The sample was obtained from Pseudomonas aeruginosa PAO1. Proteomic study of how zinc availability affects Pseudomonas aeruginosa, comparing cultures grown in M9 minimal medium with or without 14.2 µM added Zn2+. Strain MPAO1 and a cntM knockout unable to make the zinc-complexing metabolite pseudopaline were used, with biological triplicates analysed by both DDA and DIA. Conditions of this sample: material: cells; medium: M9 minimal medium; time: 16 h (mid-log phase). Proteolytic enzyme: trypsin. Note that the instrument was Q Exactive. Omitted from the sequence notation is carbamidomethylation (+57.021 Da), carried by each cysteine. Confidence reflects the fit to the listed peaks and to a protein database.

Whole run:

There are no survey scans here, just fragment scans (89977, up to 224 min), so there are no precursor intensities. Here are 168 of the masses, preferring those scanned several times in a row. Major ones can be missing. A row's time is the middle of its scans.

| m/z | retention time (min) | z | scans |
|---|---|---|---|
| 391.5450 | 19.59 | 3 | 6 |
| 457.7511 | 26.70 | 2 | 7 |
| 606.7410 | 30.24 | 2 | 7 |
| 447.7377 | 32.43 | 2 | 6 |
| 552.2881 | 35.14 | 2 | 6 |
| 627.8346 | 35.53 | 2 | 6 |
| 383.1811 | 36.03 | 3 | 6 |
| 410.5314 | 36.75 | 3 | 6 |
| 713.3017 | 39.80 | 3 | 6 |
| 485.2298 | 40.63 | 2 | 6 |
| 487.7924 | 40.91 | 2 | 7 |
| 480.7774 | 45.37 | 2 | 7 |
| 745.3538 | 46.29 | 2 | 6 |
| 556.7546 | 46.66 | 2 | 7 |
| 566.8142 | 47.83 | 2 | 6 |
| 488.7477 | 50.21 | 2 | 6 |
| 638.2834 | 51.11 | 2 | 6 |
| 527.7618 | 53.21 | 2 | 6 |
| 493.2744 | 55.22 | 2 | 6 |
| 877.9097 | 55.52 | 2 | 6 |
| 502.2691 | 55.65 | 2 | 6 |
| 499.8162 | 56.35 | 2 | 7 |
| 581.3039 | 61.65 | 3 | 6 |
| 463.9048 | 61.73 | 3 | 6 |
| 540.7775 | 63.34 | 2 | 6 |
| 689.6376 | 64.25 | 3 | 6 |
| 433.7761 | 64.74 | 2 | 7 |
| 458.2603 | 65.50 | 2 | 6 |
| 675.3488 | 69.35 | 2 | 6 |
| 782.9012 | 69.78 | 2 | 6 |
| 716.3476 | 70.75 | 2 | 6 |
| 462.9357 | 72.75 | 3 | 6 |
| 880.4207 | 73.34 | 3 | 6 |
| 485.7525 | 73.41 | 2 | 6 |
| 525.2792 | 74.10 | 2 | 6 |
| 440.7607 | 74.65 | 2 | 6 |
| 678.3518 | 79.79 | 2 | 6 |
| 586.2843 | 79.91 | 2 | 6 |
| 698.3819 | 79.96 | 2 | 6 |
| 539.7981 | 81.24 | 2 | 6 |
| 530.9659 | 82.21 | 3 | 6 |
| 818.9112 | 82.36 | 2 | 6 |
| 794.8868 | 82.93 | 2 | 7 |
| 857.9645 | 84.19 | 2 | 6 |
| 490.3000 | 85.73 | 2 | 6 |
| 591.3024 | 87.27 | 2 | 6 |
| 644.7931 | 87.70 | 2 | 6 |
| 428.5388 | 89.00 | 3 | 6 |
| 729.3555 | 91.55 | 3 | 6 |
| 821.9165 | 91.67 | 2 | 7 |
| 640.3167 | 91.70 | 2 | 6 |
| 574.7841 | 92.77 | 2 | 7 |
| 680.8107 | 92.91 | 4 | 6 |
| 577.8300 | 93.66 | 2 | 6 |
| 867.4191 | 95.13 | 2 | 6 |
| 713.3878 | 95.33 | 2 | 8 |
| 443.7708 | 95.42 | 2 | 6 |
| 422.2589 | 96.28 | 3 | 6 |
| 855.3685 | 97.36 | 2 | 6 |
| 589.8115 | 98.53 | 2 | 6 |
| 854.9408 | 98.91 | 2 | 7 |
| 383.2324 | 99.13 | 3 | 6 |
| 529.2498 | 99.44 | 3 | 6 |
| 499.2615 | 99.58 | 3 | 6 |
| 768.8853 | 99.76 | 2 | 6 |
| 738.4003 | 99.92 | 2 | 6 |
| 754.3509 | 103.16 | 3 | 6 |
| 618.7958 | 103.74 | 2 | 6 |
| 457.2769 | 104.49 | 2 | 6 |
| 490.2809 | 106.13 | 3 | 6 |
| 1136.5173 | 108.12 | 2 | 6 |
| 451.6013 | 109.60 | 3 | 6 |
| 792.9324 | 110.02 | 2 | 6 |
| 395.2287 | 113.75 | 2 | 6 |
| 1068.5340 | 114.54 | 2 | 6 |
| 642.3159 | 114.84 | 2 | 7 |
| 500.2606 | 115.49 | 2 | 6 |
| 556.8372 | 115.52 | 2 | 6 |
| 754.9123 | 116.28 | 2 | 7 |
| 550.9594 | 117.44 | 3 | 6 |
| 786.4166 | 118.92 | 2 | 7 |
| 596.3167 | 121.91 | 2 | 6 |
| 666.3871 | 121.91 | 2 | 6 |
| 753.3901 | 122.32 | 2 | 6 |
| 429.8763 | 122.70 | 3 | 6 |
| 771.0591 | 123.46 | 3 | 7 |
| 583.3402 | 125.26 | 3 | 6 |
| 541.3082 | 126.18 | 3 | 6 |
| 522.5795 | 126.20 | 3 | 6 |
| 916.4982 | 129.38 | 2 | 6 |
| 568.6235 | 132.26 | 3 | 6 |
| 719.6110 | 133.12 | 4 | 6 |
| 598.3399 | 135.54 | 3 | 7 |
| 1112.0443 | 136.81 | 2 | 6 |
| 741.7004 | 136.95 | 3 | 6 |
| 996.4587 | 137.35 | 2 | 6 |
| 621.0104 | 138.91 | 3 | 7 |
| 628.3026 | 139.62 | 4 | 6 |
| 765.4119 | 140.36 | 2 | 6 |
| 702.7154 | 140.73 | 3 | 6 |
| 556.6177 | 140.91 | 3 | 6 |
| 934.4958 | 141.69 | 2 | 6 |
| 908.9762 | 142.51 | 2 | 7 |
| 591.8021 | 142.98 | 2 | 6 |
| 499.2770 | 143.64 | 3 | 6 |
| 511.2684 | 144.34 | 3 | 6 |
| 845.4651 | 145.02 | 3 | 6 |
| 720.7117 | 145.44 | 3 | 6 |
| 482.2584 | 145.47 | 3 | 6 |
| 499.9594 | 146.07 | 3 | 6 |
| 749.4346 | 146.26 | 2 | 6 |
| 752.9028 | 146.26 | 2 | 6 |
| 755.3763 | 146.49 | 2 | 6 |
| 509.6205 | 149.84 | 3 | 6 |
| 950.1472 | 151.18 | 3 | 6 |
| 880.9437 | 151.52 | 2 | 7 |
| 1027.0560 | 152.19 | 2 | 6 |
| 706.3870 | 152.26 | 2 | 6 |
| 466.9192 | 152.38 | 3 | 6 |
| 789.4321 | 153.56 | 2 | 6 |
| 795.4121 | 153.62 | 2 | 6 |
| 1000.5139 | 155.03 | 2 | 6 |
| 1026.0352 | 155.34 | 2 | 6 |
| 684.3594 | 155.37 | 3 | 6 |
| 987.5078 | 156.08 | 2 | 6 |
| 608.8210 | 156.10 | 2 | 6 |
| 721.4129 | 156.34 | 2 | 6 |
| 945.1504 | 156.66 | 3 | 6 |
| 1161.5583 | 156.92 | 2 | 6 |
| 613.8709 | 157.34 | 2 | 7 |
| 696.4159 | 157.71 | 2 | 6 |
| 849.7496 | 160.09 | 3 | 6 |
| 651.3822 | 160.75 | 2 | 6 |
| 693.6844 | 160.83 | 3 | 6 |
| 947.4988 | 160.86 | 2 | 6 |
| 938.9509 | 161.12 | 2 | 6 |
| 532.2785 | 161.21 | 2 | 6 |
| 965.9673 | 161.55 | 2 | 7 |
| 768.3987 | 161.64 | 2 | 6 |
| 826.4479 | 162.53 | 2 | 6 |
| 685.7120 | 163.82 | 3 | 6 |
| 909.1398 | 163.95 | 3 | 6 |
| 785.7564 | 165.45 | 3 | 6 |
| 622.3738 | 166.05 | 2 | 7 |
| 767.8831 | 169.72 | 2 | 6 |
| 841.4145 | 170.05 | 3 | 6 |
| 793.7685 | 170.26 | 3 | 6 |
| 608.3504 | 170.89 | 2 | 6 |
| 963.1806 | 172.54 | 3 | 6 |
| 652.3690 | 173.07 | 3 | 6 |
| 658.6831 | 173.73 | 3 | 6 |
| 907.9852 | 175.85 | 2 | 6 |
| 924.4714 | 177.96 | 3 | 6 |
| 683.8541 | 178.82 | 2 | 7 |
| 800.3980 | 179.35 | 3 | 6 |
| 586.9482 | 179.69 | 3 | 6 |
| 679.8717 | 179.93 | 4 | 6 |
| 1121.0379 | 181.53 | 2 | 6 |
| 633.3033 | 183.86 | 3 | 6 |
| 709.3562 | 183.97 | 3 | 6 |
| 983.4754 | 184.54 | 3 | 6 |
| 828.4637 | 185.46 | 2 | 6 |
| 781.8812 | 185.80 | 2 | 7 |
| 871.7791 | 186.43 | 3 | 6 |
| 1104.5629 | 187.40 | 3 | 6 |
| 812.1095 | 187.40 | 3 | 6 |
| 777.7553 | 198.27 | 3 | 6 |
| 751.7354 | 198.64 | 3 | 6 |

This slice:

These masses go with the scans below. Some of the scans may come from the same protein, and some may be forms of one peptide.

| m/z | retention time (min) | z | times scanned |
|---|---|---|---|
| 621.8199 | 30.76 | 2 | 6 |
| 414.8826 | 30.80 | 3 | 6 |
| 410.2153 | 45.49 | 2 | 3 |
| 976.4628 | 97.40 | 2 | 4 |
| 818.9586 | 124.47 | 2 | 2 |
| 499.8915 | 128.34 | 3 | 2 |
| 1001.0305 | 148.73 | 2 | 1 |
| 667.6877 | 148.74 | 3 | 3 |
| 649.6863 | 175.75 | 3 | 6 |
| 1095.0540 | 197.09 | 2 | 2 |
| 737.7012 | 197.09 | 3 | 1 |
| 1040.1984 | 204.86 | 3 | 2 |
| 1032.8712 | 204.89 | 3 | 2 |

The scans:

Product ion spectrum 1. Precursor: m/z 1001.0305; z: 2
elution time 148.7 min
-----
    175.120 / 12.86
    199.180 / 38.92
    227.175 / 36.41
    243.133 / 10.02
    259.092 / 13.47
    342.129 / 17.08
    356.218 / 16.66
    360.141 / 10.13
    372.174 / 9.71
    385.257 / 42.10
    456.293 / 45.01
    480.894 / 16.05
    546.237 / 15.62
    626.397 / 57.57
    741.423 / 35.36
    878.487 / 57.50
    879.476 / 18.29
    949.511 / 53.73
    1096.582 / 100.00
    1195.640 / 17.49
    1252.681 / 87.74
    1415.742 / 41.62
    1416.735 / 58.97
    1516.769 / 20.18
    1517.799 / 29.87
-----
Interpreted peaks: 175.120 y1 +R; 385.257 y3 +PL; 456.293 y4 +A; 626.397 y6 +AV; 741.423 y7 +D; 878.487 y8 +H; 949.511 y9 +A; 1096.582 y10 +F; 1195.640 y11 +V; 1252.681 y12 +G; 1415.742 y13 +Y; 1516.769 y14 +T; 227.175 b2 +IL; 356.218 b3 +E; 199.180 a2; 243.133 internal LE; 259.092 internal EE; 342.129 internal EET-H2O; 360.141 internal EET; 372.174 internal LEE; 1416.735 y13 M+1
Proposed sequence: ILEETYGVFAHDAVAPLR, probability 90%
Source protein: Threonine synthase (thrC, P29363)

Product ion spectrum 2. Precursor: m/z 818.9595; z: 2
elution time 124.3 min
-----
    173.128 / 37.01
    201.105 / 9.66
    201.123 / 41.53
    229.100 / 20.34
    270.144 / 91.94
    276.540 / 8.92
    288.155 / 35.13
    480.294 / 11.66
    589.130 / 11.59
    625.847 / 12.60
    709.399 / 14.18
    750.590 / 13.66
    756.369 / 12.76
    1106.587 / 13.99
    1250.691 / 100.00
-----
Interpreted peaks: 480.294 y4; 709.399 y7 +GTA; 1250.691 y12; 625.847 y12^2+; 201.123 b2 +SL; 288.155 b3 +S; 270.144 b3-H2O; 173.128 a2; 201.105 internal PM-CO; 229.100 internal PM
Proposed sequence: SLSVPMVTLGTAHPVK, probability 90%
Source protein: Threonine synthase (thrC, P29363)

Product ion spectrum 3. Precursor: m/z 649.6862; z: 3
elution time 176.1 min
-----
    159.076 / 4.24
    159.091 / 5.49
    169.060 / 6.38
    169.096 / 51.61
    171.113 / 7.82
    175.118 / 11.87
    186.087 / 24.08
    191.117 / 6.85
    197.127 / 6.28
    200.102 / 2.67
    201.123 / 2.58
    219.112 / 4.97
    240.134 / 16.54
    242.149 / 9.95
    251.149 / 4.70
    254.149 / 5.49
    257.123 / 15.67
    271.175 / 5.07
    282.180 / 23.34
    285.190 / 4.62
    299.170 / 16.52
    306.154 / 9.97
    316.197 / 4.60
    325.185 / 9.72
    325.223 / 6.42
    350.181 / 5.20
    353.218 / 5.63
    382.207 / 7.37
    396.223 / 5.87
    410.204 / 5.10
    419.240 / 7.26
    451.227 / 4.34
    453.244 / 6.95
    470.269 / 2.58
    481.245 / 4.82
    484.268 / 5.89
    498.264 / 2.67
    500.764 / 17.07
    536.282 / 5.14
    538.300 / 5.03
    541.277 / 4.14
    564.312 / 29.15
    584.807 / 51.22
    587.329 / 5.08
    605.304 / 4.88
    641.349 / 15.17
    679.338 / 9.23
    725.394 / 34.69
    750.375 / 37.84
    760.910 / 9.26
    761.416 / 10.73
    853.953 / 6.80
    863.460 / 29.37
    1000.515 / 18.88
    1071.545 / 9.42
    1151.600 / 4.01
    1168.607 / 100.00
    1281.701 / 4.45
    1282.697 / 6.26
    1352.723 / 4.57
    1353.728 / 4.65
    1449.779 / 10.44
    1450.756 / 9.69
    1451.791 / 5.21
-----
Interpreted peaks: 175.118 y1 +R; 451.227 y3 +FE; 564.312 y4 +L; 679.338 y5 +D; 750.375 y6 +A; 863.460 y7 +L; 1000.515 y8 +H; 500.764 y8^2+; 1071.545 y9 +A; 536.282 y9^2+; 1168.607 y10 +P; 584.807 y10^2+; 1281.701 y11 +L; 641.349 y11^2+; 1352.723 y12 +A; 1449.779 y13 +P; 725.394 y13^2+; 760.910 y14^2+ +A; 242.149 b3 +AGI; 299.170 b4 +G; 498.264 b6 +QA; 410.204 b5-NH3; 271.175 a4; 470.269 a6; 169.096 internal AP; 171.113 internal GI; 186.087 internal GQ; 200.102 internal QA; 240.134 internal APA; 251.149 internal HL; 257.123 internal GQA; 282.180 internal PAL; 306.154 internal PAH; 353.218 internal APAL; 419.240 internal LPAH; 587.329 internal PALPAH; 605.304 internal PAHLAD; 761.416 y14^2+ M+1; 1282.697 y11 M+1; 1353.728 y12 M+1
Proposed sequence: AGIGQAPALPAHLADLFER, probability 99%
Source protein: Threonine synthase (thrC, P29363)

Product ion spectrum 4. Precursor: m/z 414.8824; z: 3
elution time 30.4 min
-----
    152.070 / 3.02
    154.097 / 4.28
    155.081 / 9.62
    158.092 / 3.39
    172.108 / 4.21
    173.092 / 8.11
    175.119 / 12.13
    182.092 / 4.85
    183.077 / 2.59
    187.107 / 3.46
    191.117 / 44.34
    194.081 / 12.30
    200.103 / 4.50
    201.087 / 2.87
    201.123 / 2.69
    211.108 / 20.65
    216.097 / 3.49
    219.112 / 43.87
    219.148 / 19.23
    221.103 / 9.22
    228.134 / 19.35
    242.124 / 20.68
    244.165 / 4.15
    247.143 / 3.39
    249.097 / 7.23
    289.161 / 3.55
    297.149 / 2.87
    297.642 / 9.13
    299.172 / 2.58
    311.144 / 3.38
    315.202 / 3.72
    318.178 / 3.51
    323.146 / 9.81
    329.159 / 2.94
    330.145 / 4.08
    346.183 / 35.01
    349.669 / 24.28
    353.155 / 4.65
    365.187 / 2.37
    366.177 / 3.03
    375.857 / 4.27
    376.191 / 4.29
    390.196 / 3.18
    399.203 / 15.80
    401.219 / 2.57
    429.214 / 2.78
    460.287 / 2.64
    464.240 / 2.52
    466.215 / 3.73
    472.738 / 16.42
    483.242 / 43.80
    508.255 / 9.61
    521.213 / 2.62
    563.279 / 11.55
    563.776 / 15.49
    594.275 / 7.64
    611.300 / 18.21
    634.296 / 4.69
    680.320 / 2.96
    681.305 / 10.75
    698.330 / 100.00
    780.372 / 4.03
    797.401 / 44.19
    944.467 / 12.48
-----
Interpreted peaks: 175.119 y1 +R; 289.161 y2 +N; 346.183 y3 +G; 483.242 y4 +H; 242.124 y4^2+; 611.300 y5 +Q; 698.330 y6 +S; 349.669 y6^2+; 797.401 y7 +V; 399.203 y7^2+; 944.467 y8 +F; 472.738 y8^2+; 508.255 y9^2+ +A; 228.134 b2 +VQ; 299.172 b3 +A; 158.092 y1-NH3; 329.159 y3-NH3; 466.215 y4-NH3; 594.275 y5-NH3; 297.642 y5-NH3^2+; 680.320 y6-H2O; 681.305 y6-NH3; 780.372 y7-NH3; 390.196 y7-H2O^2+; 563.279 y10-H2O^2+; 563.776 y10-NH3^2+; 211.108 b2-NH3; 429.214 b4-NH3; 172.108 internal QA-CO; 187.107 internal VS; 191.117 internal AF-CO; 200.103 internal QA; 216.097 internal SQ; 219.112 internal AF; 219.148 internal FV-CO; 247.143 internal FV; 318.178 internal AFV; 323.146 internal QHG; 353.155 internal SQH
Proposed sequence: VQAFVSQHGNR, probability 99%
Source protein: Threonine synthase (thrC, P29363)

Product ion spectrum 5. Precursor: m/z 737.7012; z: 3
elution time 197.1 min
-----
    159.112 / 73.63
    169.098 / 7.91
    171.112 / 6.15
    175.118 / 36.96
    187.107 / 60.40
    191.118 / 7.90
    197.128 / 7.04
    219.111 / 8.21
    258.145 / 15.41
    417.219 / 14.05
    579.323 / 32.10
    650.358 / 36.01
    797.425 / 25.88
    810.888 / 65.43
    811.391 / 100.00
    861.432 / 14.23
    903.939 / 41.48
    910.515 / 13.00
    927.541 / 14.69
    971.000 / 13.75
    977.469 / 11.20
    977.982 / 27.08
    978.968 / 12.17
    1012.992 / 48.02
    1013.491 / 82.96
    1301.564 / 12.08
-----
Interpreted peaks: 175.118 y1 +R; 579.323 y5; 650.358 y6 +A; 797.425 y7 +F; 910.515 y8 +I; 810.888 y15^2+; 903.939 y17^2+ +SV; 977.469 y18^2+ +F; 1012.992 y19^2+ +A; 187.107 b2 +SV; 258.145 b3 +A; 1301.564 b13; 169.098 b2-H2O; 159.112 a2; 171.112 internal VA; 191.118 internal AF-CO; 197.128 internal VP; 219.111 internal AF; 811.391 y15^2+ M+1; 1013.491 y19^2+ M+1
Proposed sequence: SVAFSVPTGNFGDIFAGYLAR + a sodium ion in place of a proton (+21.982 Da) (site open), probability 40%; alternatively another sequence or form, probability 60%
Source protein: Threonine synthase (thrC, P29363), if the peptide is right

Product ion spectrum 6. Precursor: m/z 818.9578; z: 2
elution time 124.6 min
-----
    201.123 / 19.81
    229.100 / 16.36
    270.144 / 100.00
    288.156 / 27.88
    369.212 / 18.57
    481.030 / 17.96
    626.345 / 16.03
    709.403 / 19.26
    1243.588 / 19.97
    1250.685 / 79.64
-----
Same precursor as scan 2 and at about the same time. Recurring here: scan 2's b2, b3, y7 and y12.
Interpreted peaks: 709.403 y7; 1250.685 y12; 201.123 b2 +SL; 288.156 b3 +S; 270.144 b3-H2O; 369.212 b4-H2O; 229.100 internal PM
Proposed sequence: SLSVPMVTLGTAHPVK, probability 90%
Source protein: Threonine synthase (thrC, P29363)

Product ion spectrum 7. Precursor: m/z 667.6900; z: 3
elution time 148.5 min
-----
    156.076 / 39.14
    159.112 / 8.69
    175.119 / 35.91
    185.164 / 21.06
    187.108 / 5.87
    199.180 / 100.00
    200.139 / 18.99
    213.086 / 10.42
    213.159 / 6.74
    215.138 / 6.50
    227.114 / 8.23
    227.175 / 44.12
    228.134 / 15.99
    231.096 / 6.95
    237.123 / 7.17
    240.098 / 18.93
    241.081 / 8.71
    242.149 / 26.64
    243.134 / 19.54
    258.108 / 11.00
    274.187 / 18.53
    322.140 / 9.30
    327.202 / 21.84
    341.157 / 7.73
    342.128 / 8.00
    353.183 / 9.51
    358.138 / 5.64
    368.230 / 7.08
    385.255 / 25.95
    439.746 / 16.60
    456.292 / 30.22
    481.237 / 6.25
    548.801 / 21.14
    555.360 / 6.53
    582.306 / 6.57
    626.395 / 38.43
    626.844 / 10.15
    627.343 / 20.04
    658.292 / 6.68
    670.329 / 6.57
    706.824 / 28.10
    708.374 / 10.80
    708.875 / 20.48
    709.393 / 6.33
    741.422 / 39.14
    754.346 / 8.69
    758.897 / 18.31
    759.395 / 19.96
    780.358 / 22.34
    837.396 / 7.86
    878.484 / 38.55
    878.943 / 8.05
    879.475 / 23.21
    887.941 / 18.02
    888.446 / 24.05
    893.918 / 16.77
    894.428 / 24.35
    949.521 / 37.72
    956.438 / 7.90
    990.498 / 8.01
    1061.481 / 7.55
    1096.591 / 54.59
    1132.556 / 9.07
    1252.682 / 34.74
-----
The same neutral mass as scan 1, in a different charge state and at about the same time. Recurring here: that scan's y3, y4, y6, y7, y8, y9, y10 and y12.
Interpreted peaks: 175.119 y1 +R; 385.255 y3 +PL; 456.292 y4 +A; 555.360 y5 +V; 626.395 y6 +A; 741.422 y7 +D; 878.484 y8 +H; 439.746 y8^2+; 949.521 y9 +A; 1096.591 y10 +F; 548.801 y10^2+; 1252.682 y12 +GV; 626.844 y12^2+; 708.374 y13^2+ +Y; 758.897 y14^2+ +T; 887.941 y16^2+ +EE; 227.175 b2 +IL; 368.230 y3-NH3; 878.943 y16-H2O^2+; 199.180 a2; 213.086 internal ET-H2O; 215.138 internal LE-CO; 231.096 internal ET; 242.149 internal AVA; 243.134 internal LE; 322.140 internal TYG; 759.395 y14^2+ M+1; 888.446 y16^2+ M+1
Proposed sequence: ILEETYGVFAHDAVAPLR, probability 90%
Source protein: Threonine synthase (thrC, P29363)

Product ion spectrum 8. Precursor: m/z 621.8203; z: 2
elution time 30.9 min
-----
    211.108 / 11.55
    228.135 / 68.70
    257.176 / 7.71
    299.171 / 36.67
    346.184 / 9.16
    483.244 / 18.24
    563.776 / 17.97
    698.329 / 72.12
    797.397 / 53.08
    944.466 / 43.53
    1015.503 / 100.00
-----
Same neutral mass as scan 4, at another charge and at about the same time. Shared peaks include scan 4's b2, b3, y3, y4, y6, y7 and y8.
Interpreted peaks: 346.184 y3 +GNR; 483.244 y4 +H; 698.329 y6 +SQ; 797.397 y7 +V; 944.466 y8 +F; 1015.503 y9 +A; 228.135 b2 +VQ; 299.171 b3 +A; 563.776 y10-NH3^2+; 211.108 b2-NH3
Proposed sequence: VQAFVSQHGNR, probability 99%
Source protein: Threonine synthase (thrC, P29363)

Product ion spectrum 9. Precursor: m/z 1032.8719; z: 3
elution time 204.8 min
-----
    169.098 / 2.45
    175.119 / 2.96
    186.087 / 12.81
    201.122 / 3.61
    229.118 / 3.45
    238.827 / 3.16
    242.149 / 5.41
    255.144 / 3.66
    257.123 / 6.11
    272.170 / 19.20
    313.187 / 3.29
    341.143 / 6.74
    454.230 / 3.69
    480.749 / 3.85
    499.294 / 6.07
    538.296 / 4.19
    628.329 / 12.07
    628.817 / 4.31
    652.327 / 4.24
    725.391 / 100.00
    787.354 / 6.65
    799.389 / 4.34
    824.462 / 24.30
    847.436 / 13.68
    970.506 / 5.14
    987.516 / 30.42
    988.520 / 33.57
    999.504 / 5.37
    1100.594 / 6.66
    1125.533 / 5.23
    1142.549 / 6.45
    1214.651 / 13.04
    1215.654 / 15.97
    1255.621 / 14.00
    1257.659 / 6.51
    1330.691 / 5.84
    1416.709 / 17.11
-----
Interpreted peaks: 175.119 y1 +R; 272.170 y2 +P; 499.294 y4 +NL; 725.391 y6 +PE; 824.462 y7 +V; 987.516 y8 +Y; 1100.594 y9 +L; 1214.651 y11 +GG; 1416.709 y13 +SD; 186.087 b2 +GQ; 257.123 b3 +A; 538.296 b6 +PAL; 1142.549 b11; 1255.621 b12 +L; 255.144 y2-NH3; 970.506 y8-NH3; 1125.533 b11-NH3; 169.098 internal AP; 242.149 internal LAG; 313.187 internal AGLA; 341.143 internal PEN; 454.230 internal PENL; 988.520 y8 M+1; 1215.654 y11 M+1
Proposed sequence: GQAPALNFEDVLLAGLASDGGLYVPENLPR, probability 90%
Source protein: Threonine synthase (thrC, P29363)

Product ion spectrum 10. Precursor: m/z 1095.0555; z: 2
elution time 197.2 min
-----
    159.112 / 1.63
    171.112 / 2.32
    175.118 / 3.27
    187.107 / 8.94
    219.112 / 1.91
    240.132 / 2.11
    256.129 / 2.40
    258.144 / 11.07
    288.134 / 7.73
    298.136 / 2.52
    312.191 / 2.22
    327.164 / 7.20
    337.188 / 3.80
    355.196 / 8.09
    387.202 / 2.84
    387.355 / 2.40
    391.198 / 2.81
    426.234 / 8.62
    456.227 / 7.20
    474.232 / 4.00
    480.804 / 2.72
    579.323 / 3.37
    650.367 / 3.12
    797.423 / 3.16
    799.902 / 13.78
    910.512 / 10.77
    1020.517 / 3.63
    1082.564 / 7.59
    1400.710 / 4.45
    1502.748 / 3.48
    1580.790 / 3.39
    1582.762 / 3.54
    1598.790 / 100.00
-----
Interpreted peaks: 175.118 y1 +R; 579.323 y5; 650.367 y6 +A; 797.423 y7 +F; 910.512 y8 +I; 1082.564 y10 +GD; 1598.790 y15; 799.902 y15^2+; 187.107 b2 +SV; 258.144 b3 +A; 1580.790 y15-H2O; 240.132 b3-H2O; 387.202 b4-H2O; 474.232 b5-H2O; 159.112 a2; 171.112 internal VA; 219.112 internal AF; 256.129 internal PTG; 355.196 internal VPTG
Proposed sequence: SVAFSVPTGNFGDIFAGYLAR, probability 99%
Source protein: Threonine synthase (thrC, P29363)

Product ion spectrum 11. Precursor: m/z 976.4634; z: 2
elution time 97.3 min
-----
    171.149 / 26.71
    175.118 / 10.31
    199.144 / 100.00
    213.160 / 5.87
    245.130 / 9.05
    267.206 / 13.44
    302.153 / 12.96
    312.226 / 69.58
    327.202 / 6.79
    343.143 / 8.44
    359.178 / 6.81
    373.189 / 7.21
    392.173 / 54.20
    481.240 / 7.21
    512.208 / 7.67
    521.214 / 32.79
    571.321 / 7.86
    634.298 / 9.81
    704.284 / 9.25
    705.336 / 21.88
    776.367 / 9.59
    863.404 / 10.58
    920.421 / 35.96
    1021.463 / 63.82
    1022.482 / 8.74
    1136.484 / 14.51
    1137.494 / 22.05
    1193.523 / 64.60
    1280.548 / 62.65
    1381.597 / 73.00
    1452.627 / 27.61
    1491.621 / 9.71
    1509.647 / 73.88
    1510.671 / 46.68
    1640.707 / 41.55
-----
Interpreted peaks: 175.118 y1 +R; 392.173 y3 +GC; 521.214 y4 +E; 634.298 y5 +I; 705.336 y6 +A; 776.367 y7 +A; 863.404 y8 +S; 920.421 y9 +G; 1021.463 y10 +T; 1136.484 y11 +D; 1193.523 y12 +G; 1280.548 y13 +S; 1381.597 y14 +T; 1452.627 y15 +A; 1509.647 y16 +G; 1640.707 y17 +M; 199.144 b2 +VV; 312.226 b3 +I; 571.321 b6 +MGA; 1491.621 y16-H2O; 171.149 a2; 213.160 internal VI; 245.130 internal IM; 302.153 internal IMG; 373.189 internal IMGA
Proposed sequence: VVIMGATSGDTGSAAIEGCR, probability 99%
Source protein: Threonine synthase (thrC, P29363)

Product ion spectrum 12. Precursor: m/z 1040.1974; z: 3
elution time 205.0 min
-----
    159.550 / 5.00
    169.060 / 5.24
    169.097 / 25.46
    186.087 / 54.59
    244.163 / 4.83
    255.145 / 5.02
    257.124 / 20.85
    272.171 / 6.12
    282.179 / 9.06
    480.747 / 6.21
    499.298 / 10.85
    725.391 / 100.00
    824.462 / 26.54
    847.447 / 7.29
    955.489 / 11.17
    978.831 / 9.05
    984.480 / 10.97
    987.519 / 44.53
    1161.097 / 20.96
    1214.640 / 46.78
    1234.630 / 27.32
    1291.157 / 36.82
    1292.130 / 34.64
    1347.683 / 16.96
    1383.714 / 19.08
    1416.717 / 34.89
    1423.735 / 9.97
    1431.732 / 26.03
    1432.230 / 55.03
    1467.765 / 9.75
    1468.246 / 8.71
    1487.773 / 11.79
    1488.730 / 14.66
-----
Interpreted peaks: 272.171 y2 +PR; 499.298 y4 +NL; 725.391 y6 +PE; 824.462 y7 +V; 987.519 y8 +Y; 1214.640 y11 +GGL; 1416.717 y13 +SD; 1291.157 y24^2+; 1347.683 y25^2+ +L; 1431.732 y27^2+ +PA; 186.087 b2 +GQ; 257.124 b3 +A; 255.145 y2-NH3; 169.060 b2-NH3; 169.097 internal AP; 282.179 internal PAL; 1432.230 y27^2+ M+1
Proposed sequence: GQAPALNFEDVLLAGLASDGGLYVPENLPR with a sodium ion in place of a proton (+21.982 Da); the site is not settled, probability 40%; alternatively another sequence or form, probability 60%
Source protein: Threonine synthase (thrC, P29363), if the peptide is right

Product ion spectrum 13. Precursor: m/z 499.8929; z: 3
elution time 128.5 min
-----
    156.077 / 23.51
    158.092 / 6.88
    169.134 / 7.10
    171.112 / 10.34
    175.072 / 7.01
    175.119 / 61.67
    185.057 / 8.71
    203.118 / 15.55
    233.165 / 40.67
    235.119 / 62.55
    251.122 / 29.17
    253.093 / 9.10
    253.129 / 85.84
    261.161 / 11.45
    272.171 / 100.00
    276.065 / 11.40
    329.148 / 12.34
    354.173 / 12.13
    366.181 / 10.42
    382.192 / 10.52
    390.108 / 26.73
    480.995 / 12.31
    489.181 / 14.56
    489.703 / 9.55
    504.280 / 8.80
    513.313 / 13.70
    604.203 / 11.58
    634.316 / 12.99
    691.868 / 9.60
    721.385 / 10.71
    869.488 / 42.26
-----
Interpreted peaks: 156.077 y1 +H; 253.129 y2 +P; 634.316 y5 +IMH; 276.065 b2 +CD; 390.108 b3 +N; 489.181 b4 +V; 604.203 b5 +D; 235.119 y2-H2O; 329.148 internal DNV; 382.192 internal IMH
Proposed sequence: CDNVDIFIMHPH, probability 99%
Source protein: Threonine synthase (thrC, P29363)

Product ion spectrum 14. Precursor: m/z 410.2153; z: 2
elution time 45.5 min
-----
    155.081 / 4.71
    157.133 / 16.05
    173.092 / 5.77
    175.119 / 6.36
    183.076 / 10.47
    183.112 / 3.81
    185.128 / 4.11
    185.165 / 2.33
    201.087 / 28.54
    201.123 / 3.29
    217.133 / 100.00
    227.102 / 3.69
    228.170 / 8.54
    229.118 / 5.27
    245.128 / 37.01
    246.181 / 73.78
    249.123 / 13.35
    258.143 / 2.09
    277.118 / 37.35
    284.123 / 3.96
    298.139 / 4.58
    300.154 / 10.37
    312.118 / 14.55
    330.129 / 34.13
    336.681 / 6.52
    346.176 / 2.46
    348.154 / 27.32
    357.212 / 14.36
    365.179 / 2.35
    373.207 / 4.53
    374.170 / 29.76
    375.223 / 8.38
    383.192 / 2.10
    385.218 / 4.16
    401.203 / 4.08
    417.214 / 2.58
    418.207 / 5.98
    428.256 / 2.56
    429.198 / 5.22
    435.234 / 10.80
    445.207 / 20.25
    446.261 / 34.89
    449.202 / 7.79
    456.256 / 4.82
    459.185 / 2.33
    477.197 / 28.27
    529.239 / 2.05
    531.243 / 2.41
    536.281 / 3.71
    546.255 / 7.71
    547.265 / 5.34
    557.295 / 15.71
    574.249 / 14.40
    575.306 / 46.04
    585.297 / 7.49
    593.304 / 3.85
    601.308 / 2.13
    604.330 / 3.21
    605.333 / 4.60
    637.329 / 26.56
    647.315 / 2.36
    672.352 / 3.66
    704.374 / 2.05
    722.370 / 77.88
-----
Interpreted peaks: 246.181 y2 +VK; 375.223 y3 +E; 446.261 y4 +A; 575.306 y5 +E; 722.370 y6 +F; 245.128 b2 +PF; 374.170 b3 +E; 445.207 b4 +A; 574.249 b5 +E; 228.170 y2-H2O; 357.212 y3-H2O; 557.295 y5-H2O; 217.133 a2; 346.176 a3; 417.214 a4; 546.255 a5; 173.092 internal EA-CO; 183.076 internal EA-H2O; 201.087 internal EA; 201.123 internal EV-CO; 229.118 internal EV; 249.123 internal FE-CO; 277.118 internal FE; 300.154 internal AEV; 312.118 internal EAE-H2O; 330.129 internal EAE; 348.154 internal FEA; 429.198 internal EAEV; 477.197 internal FEAE
Proposed sequence: PFEAEVK, probability 80%; alternatively another sequence or form, probability 20%

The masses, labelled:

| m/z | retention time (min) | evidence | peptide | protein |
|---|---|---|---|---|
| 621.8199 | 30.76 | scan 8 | VQAFVSQHGNR | thrC |
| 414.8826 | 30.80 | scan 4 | VQAFVSQHGNR | thrC |
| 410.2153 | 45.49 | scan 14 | PFEAEVK (uncertain) | - |
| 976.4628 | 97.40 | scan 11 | VVIMGATSGDTGSAAIEGCR | thrC |
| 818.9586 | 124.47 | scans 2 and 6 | SLSVPMVTLGTAHPVK | thrC |
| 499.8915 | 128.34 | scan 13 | CDNVDIFIMHPH | thrC |
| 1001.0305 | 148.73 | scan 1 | ILEETYGVFAHDAVAPLR | thrC |
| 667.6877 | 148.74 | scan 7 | ILEETYGVFAHDAVAPLR | thrC |
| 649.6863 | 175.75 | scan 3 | AGIGQAPALPAHLADLFER | thrC |
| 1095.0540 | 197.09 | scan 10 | SVAFSVPTGNFGDIFAGYLAR | thrC |
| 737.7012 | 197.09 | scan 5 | SVAFSVPTGNFGDIFAGYLAR with a sodium ion in place of a proton (+21.982 Da); the site is not settled (only a guess) | thrC, if the peptide is right |
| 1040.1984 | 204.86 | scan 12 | GQAPALNFEDVLLAGLASDGGLYVPENLPR plus a sodium ion in place of a proton (+21.982 Da), site not determined (only a guess) | thrC, if the peptide is right |
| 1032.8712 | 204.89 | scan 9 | GQAPALNFEDVLLAGLASDGGLYVPENLPR | thrC |

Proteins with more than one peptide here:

- Scans 1, 2, 3, 4, 6, 7, 8, 9, 10, 11 and 13: 8 peptides of Threonine synthase (thrC, P29363). These scans cover residues 8-37, 75-92, 134-153, 155-166, 247-267, 400-415, 423-441 and 455-465 of its 469 residues. Scans 5 and 12 may belong here too.